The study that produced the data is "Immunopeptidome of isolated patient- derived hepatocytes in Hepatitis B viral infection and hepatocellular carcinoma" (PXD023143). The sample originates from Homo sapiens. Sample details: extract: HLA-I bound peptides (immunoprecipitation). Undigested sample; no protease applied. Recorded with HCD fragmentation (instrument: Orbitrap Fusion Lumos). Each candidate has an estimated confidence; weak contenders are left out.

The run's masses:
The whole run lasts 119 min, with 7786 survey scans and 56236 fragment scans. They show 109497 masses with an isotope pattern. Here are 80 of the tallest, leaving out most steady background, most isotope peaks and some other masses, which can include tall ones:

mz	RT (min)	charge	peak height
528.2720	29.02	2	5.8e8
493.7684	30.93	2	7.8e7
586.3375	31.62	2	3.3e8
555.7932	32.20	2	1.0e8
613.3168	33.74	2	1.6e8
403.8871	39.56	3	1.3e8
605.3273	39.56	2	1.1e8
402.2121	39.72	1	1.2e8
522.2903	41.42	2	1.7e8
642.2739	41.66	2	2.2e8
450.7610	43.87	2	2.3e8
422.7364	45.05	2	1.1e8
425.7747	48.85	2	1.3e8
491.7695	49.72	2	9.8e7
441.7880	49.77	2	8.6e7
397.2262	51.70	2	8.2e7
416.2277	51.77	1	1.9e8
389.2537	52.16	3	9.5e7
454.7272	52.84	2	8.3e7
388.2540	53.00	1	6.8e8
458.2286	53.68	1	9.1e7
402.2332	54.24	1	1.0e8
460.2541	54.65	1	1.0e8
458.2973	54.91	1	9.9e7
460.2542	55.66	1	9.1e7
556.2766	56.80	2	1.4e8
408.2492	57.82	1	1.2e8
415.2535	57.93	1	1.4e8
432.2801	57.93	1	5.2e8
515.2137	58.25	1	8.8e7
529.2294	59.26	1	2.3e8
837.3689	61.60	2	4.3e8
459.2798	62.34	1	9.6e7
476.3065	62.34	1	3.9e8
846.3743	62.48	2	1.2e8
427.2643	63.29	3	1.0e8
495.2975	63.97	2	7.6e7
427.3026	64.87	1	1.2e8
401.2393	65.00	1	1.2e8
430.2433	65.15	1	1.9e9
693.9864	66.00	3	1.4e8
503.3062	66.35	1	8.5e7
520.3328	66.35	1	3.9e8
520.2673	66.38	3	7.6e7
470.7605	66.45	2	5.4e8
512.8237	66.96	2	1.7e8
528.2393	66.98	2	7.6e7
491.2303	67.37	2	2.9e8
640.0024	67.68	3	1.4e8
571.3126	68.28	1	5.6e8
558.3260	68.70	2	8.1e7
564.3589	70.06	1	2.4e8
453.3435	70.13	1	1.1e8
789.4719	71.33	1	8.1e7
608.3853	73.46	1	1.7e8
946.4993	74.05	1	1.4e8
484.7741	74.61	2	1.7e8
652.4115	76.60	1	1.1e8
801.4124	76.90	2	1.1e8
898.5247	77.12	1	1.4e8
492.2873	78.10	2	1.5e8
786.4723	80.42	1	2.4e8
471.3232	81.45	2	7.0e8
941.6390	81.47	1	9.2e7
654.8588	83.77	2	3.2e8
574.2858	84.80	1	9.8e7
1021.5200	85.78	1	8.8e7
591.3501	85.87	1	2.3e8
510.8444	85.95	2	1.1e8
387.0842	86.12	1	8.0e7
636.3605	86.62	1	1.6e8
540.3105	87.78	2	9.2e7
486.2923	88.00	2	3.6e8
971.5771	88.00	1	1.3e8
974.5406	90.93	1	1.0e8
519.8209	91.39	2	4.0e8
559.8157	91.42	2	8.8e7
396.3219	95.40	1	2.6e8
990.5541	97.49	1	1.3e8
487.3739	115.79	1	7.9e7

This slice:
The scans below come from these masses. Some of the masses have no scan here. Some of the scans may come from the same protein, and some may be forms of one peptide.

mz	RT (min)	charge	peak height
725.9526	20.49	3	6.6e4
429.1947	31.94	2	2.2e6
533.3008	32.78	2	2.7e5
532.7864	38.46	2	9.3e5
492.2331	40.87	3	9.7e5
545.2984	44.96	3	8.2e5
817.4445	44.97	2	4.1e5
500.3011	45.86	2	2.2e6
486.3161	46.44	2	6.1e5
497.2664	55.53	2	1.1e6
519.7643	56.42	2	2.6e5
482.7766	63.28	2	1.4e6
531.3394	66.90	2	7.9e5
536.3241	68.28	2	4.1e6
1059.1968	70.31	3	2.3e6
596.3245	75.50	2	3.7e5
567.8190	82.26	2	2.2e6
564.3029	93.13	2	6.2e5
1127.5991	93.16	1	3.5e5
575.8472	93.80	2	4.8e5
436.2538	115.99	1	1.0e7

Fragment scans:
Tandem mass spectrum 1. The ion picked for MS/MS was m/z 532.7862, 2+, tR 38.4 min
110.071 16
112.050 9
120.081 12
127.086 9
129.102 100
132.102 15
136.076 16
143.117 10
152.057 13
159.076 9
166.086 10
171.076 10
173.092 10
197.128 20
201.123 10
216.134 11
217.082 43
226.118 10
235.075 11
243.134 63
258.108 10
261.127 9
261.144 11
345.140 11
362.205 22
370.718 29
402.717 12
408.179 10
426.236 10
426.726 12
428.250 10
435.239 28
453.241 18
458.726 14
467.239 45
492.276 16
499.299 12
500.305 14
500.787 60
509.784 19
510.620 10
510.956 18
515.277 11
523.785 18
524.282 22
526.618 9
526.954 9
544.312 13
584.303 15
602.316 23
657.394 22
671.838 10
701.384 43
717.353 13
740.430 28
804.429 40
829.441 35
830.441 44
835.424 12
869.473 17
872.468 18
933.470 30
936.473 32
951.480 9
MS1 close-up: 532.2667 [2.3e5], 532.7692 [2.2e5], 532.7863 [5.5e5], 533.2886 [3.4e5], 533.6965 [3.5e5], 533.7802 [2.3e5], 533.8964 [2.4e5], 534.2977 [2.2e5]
Annotated peaks: y1 +I at 132.102 | y2 +E at 261.144 | y3 +M[Oxidation] at 408.179 | y8 at 936.473 | b2 +KS at 216.134 | b5 +KAE at 544.312 | b6 +L at 657.394 | b7 +M[Oxidation] at 804.429 | b7++ at 402.717 | b8 +E at 933.470 | b8++ at 467.239 | y2-H2O at 243.134 | y8-CH4SO at 872.468 | b7-CH4SO at 740.430 | b8-CH4SO at 869.473 | b8-NH3++ at 458.726 | p-CH4SO++ at 500.787 | p-H2O++ at 523.785 | p-H2O++ isotope at 524.282
Ranking:
* KSKAELM[Oxidation]EI [0.99]

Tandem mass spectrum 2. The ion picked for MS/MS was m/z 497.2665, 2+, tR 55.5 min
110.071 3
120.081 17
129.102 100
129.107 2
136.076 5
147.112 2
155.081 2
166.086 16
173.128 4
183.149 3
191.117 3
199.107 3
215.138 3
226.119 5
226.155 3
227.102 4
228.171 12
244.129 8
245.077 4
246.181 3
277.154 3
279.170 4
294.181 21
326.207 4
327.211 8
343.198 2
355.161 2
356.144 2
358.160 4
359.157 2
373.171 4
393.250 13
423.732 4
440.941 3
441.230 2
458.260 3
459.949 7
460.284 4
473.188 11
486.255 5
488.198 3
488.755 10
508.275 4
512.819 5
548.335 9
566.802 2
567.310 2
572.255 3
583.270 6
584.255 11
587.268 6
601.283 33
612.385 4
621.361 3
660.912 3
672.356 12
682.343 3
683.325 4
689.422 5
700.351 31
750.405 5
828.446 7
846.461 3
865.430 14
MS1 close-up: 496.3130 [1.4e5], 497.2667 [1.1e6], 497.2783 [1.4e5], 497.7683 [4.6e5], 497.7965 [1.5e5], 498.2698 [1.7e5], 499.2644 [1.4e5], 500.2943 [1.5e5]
Annotated peaks: y1 +F at 166.086 | y2 +K at 294.181 | y3 +V at 393.250 | y4 +D at 508.275 | y5 +I at 621.361 | y6 +E at 750.405 | y7 +D at 865.430 | b2 +KD at 244.129 | b3 +E at 373.171 | b4 +I at 486.255 | b5 +D at 601.283 | b6 +V at 700.351 | b7 +K at 828.446 | y2-NH3 at 277.154 | b2-H2O at 226.119 | b2-NH3 at 227.102 | b3-H2O at 355.161 | b3-NH3 at 356.144 | b5-H2O at 583.270 | b5-NH3 at 584.255 | b6-H2O at 682.343 | b6-NH3 at 683.325 | a4 at 458.260 | a6 at 672.356 | p-NH3++ at 488.755 | VK internal at 228.171 | DE internal at 245.077 | DVK internal at 343.198 | DEI internal at 358.160 | DEID internal at 473.188 | immonium F at 120.081
Ranking:
* KDEIDVKF [0.99]

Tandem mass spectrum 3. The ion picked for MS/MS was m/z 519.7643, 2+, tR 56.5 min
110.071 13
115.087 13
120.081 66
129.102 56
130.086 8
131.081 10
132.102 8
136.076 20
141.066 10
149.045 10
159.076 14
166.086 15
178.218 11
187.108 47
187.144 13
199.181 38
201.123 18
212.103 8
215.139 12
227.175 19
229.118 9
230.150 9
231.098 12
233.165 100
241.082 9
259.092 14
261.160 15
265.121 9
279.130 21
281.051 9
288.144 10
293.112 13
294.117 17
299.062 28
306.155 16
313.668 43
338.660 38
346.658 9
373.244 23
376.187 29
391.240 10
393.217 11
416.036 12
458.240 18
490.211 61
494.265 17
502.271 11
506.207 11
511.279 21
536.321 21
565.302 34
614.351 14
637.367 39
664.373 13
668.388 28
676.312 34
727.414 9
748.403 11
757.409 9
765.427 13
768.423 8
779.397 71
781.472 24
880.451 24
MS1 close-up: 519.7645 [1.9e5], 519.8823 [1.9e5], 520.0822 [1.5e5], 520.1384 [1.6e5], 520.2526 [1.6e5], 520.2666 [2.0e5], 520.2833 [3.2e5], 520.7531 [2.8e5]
Annotated peaks: y1 +F at 166.086 | y4 +TRL at 536.321 | y5 +T at 637.367 | y6 +Q at 765.427 | y7 +D at 880.451 | b2 +GT at 159.076 | y2-H2O at 261.160 | y6-NH3 at 748.403 | b2-H2O at 141.066 | a2 at 131.081 | immonium F at 120.081
Ranking:
* GTDQTTRLF [0.99]

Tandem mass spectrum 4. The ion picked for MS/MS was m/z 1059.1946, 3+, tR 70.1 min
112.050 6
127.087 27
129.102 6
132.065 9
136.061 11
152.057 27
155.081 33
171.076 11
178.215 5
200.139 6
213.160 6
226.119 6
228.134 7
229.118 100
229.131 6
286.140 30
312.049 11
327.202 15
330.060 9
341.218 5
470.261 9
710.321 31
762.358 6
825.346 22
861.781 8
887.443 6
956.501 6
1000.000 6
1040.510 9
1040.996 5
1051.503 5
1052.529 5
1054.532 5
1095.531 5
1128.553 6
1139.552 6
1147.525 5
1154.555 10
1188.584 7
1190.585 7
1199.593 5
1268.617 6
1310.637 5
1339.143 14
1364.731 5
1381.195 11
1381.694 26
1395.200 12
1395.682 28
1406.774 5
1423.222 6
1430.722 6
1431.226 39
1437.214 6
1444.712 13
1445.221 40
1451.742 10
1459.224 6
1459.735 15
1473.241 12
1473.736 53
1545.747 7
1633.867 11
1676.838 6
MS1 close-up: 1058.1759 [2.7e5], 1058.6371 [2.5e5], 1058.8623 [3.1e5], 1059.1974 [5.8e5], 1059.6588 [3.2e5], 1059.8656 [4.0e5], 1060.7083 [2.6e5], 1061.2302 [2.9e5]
Annotated peaks: no ion series assigned
Ranking: not identified

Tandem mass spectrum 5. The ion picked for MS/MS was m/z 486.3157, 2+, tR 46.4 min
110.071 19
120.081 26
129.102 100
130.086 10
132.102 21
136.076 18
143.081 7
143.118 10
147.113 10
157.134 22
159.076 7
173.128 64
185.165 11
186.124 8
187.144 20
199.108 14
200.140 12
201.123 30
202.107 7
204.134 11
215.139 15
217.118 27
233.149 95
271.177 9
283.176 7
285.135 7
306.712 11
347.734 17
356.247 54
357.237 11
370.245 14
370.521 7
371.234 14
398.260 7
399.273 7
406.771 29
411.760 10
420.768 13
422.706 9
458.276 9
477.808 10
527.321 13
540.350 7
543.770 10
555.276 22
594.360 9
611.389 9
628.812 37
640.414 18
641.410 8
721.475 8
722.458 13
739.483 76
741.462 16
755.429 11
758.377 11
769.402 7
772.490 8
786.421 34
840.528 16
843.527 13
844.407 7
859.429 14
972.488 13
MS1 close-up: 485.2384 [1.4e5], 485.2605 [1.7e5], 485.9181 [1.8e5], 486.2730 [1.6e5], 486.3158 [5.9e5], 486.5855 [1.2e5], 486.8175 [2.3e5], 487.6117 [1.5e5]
Annotated peaks: y1 +I at 132.102 | y2 +T at 233.149 | y7 at 772.490 | y8 +A at 843.527 | b2 +KA at 200.140 | b3 +A at 271.177 | b4 +K at 399.273 | b6 +QL at 640.414 | b7 +V at 739.483 | b7++ at 370.245 | b8 +T at 840.528 | b8++ at 420.768 | y2-H2O at 215.139 | b7-H2O at 721.475 | b7-NH3 at 722.458 | b8-H2O++ at 411.760 | p-NH3++ at 477.808
Ranking:
* KAAKQLVTI [0.99]

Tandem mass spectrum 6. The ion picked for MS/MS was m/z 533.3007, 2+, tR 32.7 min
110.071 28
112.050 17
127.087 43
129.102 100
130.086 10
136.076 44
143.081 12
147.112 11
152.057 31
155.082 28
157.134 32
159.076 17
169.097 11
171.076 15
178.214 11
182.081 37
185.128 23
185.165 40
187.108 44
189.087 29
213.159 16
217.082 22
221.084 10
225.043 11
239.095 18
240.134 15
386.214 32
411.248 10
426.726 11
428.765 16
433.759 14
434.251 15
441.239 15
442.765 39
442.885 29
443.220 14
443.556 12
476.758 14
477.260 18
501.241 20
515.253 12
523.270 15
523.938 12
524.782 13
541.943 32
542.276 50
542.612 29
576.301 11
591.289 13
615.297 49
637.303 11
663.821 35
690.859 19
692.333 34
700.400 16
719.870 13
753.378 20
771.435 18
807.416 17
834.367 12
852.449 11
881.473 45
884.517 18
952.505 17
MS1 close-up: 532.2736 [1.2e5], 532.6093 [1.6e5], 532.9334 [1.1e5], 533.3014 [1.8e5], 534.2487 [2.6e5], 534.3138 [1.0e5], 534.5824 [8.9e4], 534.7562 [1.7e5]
Annotated peaks: y1 +Y at 182.081 | y6 at 753.378 | y7 +K at 881.473 | y7++ at 441.239 | y8 +A at 952.505 | y8++ at 476.758 | b2 +LA at 185.128 | b8 at 884.517 | b8++ at 442.765 | b8-H2O++ at 433.759 | b8-NH3++ at 434.251 | a2 at 157.134 | p-NH3++ at 524.782 | immonium Y at 136.076
Ranking:
* LAKKLNSEY [0.98]

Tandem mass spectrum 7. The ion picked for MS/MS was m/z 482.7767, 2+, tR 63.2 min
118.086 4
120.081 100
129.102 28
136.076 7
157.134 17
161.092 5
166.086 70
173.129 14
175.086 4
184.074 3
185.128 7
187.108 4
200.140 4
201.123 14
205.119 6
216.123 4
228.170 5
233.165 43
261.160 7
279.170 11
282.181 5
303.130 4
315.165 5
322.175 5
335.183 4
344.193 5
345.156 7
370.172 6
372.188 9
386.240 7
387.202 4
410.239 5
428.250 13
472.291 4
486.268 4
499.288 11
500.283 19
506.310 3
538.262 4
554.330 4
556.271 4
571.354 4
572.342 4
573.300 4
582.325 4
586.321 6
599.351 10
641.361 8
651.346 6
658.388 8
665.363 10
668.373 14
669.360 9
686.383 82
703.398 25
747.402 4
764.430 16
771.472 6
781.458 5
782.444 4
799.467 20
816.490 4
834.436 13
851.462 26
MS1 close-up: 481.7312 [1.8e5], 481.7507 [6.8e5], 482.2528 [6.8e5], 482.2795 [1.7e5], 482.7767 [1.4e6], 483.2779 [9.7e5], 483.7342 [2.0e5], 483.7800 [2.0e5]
Annotated peaks: y1 +F at 166.086 | y2 +L at 279.170 | y6 at 665.363 | y7 +V at 764.430 | y8 +S at 851.462 | b2 +IS at 201.123 | b6 at 572.342 | b7 +N at 686.383 | b8 +L at 799.467 | y2-H2O at 261.160 | y7-NH3 at 747.402 | y8-NH3 at 834.436 | b3-H2O at 282.181 | b6-H2O at 554.330 | b7-H2O at 668.373 | b7-NH3 at 669.360 | b7-NH3++ at 335.183 | b8-H2O at 781.458 | b8-NH3 at 782.444 | a2 at 173.129 | a7 at 658.388 | a8 at 771.472 | SV internal at 187.108 | VK internal at 228.170 | SNL internal at 315.165 | GSNL internal at 372.188 | KGSN internal at 387.202 | immonium F at 120.081
Ranking:
* ISVKGSNLF [0.95]

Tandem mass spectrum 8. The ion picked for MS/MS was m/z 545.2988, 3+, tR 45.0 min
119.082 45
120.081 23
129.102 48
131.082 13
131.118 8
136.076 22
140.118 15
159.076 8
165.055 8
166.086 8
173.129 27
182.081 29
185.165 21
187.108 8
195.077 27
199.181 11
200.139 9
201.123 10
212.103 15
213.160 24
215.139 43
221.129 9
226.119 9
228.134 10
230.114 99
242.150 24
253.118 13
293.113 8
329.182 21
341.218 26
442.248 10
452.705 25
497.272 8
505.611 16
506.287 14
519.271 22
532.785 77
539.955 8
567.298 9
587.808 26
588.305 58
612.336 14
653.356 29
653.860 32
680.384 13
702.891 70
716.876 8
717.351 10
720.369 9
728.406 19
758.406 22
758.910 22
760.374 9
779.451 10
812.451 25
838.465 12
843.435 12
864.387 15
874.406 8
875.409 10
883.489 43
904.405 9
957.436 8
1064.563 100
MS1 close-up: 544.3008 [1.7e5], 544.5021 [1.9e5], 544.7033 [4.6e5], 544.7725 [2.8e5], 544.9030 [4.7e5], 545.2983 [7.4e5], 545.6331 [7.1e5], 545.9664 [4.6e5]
Annotated peaks: y1 +Y at 182.081 | y2 +A at 253.118 | y7 at 838.465 | y9 +PE at 1064.563 | y9++ at 532.785 | y11++ +LQ at 653.356 | y12++ +V at 702.891 | b2 +TQ at 230.114 | b3 +V at 329.182 | y10-H2O++ at 587.808 | y10-NH3++ at 588.305 | y13-NH3++ at 758.406 | b2-H2O at 212.103 | TV-CO internal at 173.129 | VL-CO internal at 185.165 | QV-CO internal at 200.139 | TV internal at 201.123 | VL internal at 213.160 | QP internal at 226.119 | QV internal at 228.134 | LQ internal at 242.150 | QVL internal at 341.218 | PEEKK internal at 612.336 | immonium Y at 136.076 | y11++ isotope at 653.860 | y13-NH3++ isotope at 758.910
Ranking:
* TQVLQPEEKKTVAY [0.90]

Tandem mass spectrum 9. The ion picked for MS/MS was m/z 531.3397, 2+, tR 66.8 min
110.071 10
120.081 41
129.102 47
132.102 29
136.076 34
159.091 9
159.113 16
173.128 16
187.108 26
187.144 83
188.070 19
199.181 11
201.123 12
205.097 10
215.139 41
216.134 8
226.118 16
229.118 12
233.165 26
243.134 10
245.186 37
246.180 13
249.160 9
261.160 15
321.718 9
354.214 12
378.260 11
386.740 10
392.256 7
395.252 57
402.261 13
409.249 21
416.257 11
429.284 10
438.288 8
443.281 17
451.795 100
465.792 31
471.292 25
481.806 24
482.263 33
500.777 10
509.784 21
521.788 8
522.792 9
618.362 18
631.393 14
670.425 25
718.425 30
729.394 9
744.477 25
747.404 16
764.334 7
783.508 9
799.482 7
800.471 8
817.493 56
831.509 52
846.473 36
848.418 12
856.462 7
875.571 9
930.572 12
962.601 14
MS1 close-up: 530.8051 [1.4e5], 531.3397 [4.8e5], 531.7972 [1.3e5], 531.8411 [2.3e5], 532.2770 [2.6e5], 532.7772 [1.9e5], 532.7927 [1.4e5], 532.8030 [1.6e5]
Annotated peaks: y1 +L at 132.102 | y2 +L at 245.186 | y3 +F at 392.256 | y7 at 875.571 | y7++ at 438.288 | y8 +S at 962.601 | y8++ at 481.806 | b2 +VS at 187.108 | b6 at 670.425 | b7 +F at 817.493 | b7++ at 409.249 | b8 +L at 930.572 | b8++ at 465.792 | b7-H2O at 799.482 | b7-NH3 at 800.471 | a2 at 159.113 | immonium F at 120.081
Ranking:
* VSKKNIFLL [0.99]

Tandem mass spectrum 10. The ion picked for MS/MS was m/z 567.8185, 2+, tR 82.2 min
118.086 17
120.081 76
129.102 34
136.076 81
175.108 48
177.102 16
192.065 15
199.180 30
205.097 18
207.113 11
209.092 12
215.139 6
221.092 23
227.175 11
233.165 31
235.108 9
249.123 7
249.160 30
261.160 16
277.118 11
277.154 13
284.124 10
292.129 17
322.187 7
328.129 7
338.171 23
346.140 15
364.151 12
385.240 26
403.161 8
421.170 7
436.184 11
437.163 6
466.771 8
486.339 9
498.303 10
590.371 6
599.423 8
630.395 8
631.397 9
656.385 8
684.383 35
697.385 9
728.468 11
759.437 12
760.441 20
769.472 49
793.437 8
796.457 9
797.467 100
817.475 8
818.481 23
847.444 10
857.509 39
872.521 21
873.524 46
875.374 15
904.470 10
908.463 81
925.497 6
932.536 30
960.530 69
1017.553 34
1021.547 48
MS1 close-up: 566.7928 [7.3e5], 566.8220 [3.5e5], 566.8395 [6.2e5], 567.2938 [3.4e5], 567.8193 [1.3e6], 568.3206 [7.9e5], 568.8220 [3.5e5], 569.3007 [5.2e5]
Annotated peaks: y1 +V at 118.086 | y2 +G at 175.108 | y3 +Y at 338.171 | y6 +RWI at 793.437 | y7 +D at 908.463 | y8 +L at 1021.547 | b2 +IL at 227.175 | b4 +DR at 498.303 | b5 +W at 684.383 | b6 +I at 797.467 | b7 +Y at 960.530 | b8 +G at 1017.553 | a2 at 199.180 | a5 at 656.385 | a6 at 769.472 | a7 at 932.536 | YG internal at 221.092 | IY-CO internal at 249.160 | IY internal at 277.154 | immonium Y at 136.076
Ranking:
* ILDRWIYGV [0.99]

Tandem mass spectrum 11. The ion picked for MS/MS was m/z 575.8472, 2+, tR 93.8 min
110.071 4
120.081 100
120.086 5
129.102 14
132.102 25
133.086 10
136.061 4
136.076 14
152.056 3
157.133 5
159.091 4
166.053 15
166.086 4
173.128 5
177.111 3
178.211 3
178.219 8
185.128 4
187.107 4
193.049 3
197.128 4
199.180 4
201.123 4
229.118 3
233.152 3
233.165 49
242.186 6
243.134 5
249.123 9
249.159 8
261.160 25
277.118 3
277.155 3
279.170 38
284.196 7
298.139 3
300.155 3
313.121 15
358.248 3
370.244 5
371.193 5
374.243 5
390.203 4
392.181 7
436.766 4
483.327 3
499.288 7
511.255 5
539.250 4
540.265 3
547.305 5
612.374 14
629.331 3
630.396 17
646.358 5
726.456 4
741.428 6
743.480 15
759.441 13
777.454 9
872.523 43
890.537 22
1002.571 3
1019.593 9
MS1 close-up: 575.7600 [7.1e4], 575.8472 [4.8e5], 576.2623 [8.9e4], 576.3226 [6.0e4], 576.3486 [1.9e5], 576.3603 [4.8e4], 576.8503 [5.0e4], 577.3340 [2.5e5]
Annotated peaks: y1 +L at 132.102 | y2 +F at 279.170 | y6 at 777.454 | y7 +L at 890.537 | b2 +FL at 261.160 | b3 +L at 374.243 | b5 +KQ at 630.396 | b6 +I at 743.480 | b7 +E at 872.523 | b7++ at 436.766 | b8 +F at 1019.593 | y3-H2O at 390.203 | y6-H2O at 759.441 | b6-NH3 at 726.456 | b8-NH3 at 1002.571 | a2 at 233.165 | LK internal at 242.186 | IE internal at 243.134 | EF-CO internal at 249.123 | EF internal at 277.118 | LKQ internal at 370.244 | QIE internal at 371.193 | LLKQ internal at 483.327 | KQIE internal at 499.288 | immonium F at 120.081
Ranking:
* FLLKQIEFL [0.99]

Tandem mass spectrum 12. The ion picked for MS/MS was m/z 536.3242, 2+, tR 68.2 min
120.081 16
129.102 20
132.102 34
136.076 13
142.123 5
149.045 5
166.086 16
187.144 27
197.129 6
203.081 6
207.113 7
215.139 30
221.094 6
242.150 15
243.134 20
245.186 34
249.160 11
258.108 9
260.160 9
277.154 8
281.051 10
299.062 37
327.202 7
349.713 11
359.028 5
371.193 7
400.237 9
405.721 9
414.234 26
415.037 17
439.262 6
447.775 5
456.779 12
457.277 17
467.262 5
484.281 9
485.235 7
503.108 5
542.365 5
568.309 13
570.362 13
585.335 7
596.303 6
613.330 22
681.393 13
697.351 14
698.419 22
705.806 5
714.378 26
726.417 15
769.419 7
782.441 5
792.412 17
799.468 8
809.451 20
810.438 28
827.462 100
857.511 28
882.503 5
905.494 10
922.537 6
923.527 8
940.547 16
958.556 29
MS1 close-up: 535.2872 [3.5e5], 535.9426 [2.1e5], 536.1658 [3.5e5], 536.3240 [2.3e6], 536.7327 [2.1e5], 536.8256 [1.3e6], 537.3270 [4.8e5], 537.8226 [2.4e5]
Annotated peaks: y1 +L at 132.102 | y2 +L at 245.186 | y7 at 857.511 | y8 +T at 958.556 | b2 +IT at 215.139 | b4 +KN at 457.277 | b5 +I at 570.362 | b6 +Q at 698.419 | b6++ at 349.713 | b7 +E at 827.462 | b7++ at 414.234 | b8 +L at 940.547 | y4-H2O at 484.281 | b2-H2O at 197.129 | b4-H2O at 439.262 | b6-NH3 at 681.393 | b7-H2O at 809.451 | b7-NH3 at 810.438 | b7-NH3++ at 405.721 | b8-H2O at 922.537 | b8-NH3 at 923.527 | a2 at 187.144 | a5 at 542.365 | a7 at 799.468 | IQ internal at 242.150 | EL internal at 243.134 | QE internal at 258.108 | IQE internal at 371.193 | NIQE internal at 485.235
Ranking:
* ITKNIQELL [0.99]

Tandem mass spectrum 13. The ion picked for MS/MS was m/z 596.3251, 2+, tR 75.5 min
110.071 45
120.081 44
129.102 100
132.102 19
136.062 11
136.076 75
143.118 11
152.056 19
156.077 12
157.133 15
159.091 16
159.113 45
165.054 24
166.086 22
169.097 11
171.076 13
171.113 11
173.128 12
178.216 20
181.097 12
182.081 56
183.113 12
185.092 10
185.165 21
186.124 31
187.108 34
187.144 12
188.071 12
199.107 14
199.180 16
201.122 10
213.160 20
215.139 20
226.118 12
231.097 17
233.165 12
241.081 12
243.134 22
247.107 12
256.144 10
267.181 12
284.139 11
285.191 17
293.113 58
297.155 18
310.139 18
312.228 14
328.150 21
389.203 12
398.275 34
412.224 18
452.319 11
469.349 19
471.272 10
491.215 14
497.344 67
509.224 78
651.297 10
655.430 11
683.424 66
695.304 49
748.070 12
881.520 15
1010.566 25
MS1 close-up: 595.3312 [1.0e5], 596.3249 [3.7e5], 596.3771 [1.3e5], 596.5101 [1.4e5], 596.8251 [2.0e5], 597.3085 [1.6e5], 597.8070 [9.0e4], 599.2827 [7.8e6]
Annotated peaks: y1 +Y at 182.081 | y4 +PTE at 509.224 | y5 +W at 695.304 | b2 +GK at 186.124 | b3 +V at 285.191 | b4 +L at 398.275 | b5 +V at 497.344 | b6 +W at 683.424 | b8 +PT at 881.520 | b9 +E at 1010.566 | y2-H2O at 293.113 | y4-H2O at 491.215 | b2-NH3 at 169.097 | b3-H2O at 267.181 | a5 at 469.349 | a6 at 655.430 | PT-CO internal at 171.113 | PT-H2O internal at 181.097 | VL-CO internal at 185.165 | PT internal at 199.107 | VL internal at 213.160 | TE internal at 231.097 | WP-CO internal at 256.144 | WP internal at 284.139 | PTE-H2O internal at 310.139 | VLV internal at 312.228 | PTE internal at 328.150 | immonium Y at 136.076 | immonium W at 159.091
Ranking:
* GKVLVWPTEY [0.99]

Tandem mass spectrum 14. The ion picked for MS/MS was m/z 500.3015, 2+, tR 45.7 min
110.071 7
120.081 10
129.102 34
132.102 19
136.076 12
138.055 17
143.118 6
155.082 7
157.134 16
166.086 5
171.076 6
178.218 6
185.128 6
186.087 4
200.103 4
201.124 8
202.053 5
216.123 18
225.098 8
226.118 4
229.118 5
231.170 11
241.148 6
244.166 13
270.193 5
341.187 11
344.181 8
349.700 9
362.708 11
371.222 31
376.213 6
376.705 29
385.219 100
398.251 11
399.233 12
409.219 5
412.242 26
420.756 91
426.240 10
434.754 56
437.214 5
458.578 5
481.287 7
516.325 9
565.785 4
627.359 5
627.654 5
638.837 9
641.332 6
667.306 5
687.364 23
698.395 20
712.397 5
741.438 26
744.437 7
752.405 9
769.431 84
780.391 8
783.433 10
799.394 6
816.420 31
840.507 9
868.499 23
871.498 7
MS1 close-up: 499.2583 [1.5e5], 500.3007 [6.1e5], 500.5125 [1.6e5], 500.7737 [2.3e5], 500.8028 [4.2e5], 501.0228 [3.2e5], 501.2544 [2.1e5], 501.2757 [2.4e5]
Annotated peaks: y1 +L at 132.102 | y2 +V at 231.170 | y8 at 871.498 | b6 at 698.395 | b6++ at 349.700 | b7 +A at 769.431 | b7++ at 385.219 | b8 +V at 868.499 | b8++ at 434.754 | y7-NH3 at 783.433 | b6-NH3++ at 341.187 | b7-NH3 at 752.405 | b7-H2O++ at 376.213 | b7-NH3++ at 376.705 | b8-NH3++ at 426.240 | a7 at 741.438 | a8 at 840.507 | NA internal at 186.087 | DI-CO internal at 201.124 | DI internal at 229.118
Ranking:
* KARDINAVL [0.99]

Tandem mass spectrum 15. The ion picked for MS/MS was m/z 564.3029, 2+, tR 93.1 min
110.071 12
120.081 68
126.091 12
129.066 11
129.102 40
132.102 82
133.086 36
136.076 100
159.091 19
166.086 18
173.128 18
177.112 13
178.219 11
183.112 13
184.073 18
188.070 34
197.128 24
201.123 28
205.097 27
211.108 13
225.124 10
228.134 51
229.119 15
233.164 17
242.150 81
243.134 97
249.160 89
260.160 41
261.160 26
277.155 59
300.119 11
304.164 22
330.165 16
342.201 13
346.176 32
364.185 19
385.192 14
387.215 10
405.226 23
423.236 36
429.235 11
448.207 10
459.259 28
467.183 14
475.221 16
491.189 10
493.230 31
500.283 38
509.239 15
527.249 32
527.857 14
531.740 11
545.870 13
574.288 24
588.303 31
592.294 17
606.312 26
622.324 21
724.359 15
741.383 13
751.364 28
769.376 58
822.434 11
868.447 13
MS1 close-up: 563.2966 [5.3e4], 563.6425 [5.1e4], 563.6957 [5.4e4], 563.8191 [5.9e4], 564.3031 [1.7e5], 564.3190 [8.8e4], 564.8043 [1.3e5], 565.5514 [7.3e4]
Annotated peaks: y1 +L at 132.102 | y2 +Q at 260.160 | b2 +YL at 277.155 | b4 +YS at 527.249 | b6 +LE at 769.376 | b7 +V at 868.447 | y2-H2O at 242.150 | y2-NH3 at 243.134 | y3-NH3 at 342.201 | b4-H2O at 509.239 | b5-H2O at 622.324 | b6-H2O at 751.364 | a2 at 249.160 | a6 at 741.383 | SLE internal at 330.165 | LYS-H2O internal at 346.176 | LYS internal at 364.185 | SLEV internal at 429.235 | YSLE internal at 493.230 | immonium Y at 136.076
Ranking:
* YLYSLEVQL [0.99]

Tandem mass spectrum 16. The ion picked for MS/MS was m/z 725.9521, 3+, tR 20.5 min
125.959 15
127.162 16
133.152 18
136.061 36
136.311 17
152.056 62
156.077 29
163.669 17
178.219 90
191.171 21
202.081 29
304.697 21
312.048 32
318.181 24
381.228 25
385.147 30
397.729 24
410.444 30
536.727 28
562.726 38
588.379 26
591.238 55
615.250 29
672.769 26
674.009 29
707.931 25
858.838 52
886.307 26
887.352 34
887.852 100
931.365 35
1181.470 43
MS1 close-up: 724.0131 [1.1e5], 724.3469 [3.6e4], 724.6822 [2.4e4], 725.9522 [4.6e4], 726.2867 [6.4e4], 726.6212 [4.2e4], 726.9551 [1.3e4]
Annotated peaks: no ion series assigned
Ranking: no confident match

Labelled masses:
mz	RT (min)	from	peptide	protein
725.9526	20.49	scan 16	no label	-
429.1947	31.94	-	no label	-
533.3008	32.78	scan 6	LAKKLNSEY	NEK9
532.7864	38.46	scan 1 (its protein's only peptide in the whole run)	KSKAELM[Oxidation]EI	SSB (rests on one peptide)
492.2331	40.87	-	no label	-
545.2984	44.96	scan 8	TQVLQPEEKKTVAY	AFG3L2
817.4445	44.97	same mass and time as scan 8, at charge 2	TQVLQPEEKKTVAY	AFG3L2
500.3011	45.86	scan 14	KARDINAVL	ADAR
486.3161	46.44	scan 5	KAAKQLVTI	GIT2 (or a close relative)
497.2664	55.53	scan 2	KDEIDVKF	AFG3L2
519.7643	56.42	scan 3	GTDQTTRLF	ELP2
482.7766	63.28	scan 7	ISVKGSNLF	GUSB
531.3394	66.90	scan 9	VSKKNIFLL	ADAR
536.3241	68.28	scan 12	ITKNIQELL	GIT2
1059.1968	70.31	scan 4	no label	-
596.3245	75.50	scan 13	GKVLVWPTEY	UGT2B15 (or a close relative)
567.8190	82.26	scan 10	ILDRWIYGV	UGT2B15
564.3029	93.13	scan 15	YLYSLEVQL	GUSB
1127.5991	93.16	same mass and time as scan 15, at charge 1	YLYSLEVQL	GUSB
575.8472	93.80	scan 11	FLLKQIEFL	ADAR
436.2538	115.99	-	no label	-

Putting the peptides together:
- Scans 2 and 8: 2 peptides of Mitochondrial inner membrane m-AAA protease component AFG3L2 (AFG3L2, Q9Y4W6). These scans cover residues 300-307 and 560-573 of its 797 residues.
- Scans 5 and 12: 2 peptides of ARF GTPase-activating protein GIT2 (GIT2, Q14161). These scans cover residues 650-658 and 744-752 of its 759 residues. 1 of the peptides could also come from a close relative.
- Scans 7 and 15: 2 peptides of Beta-glucuronidase (GUSB, P08236). These scans cover residues 248-256 and 299-307 of its 651 residues.
- Scans 9, 11 and 14: 3 peptides of Double-stranded RNA-specific adenosine deaminase (ADAR, P55265). These scans cover residues 39-47, 326-334 and 1156-1164 of its 1226 residues.
- Scans 10 and 13: 2 peptides of UDP-glucuronosyltransferase 2B15 (UGT2B15, P54855). These scans cover residues 24-33 and 93-101 of its 530 residues. 1 of the peptides could also come from a close relative.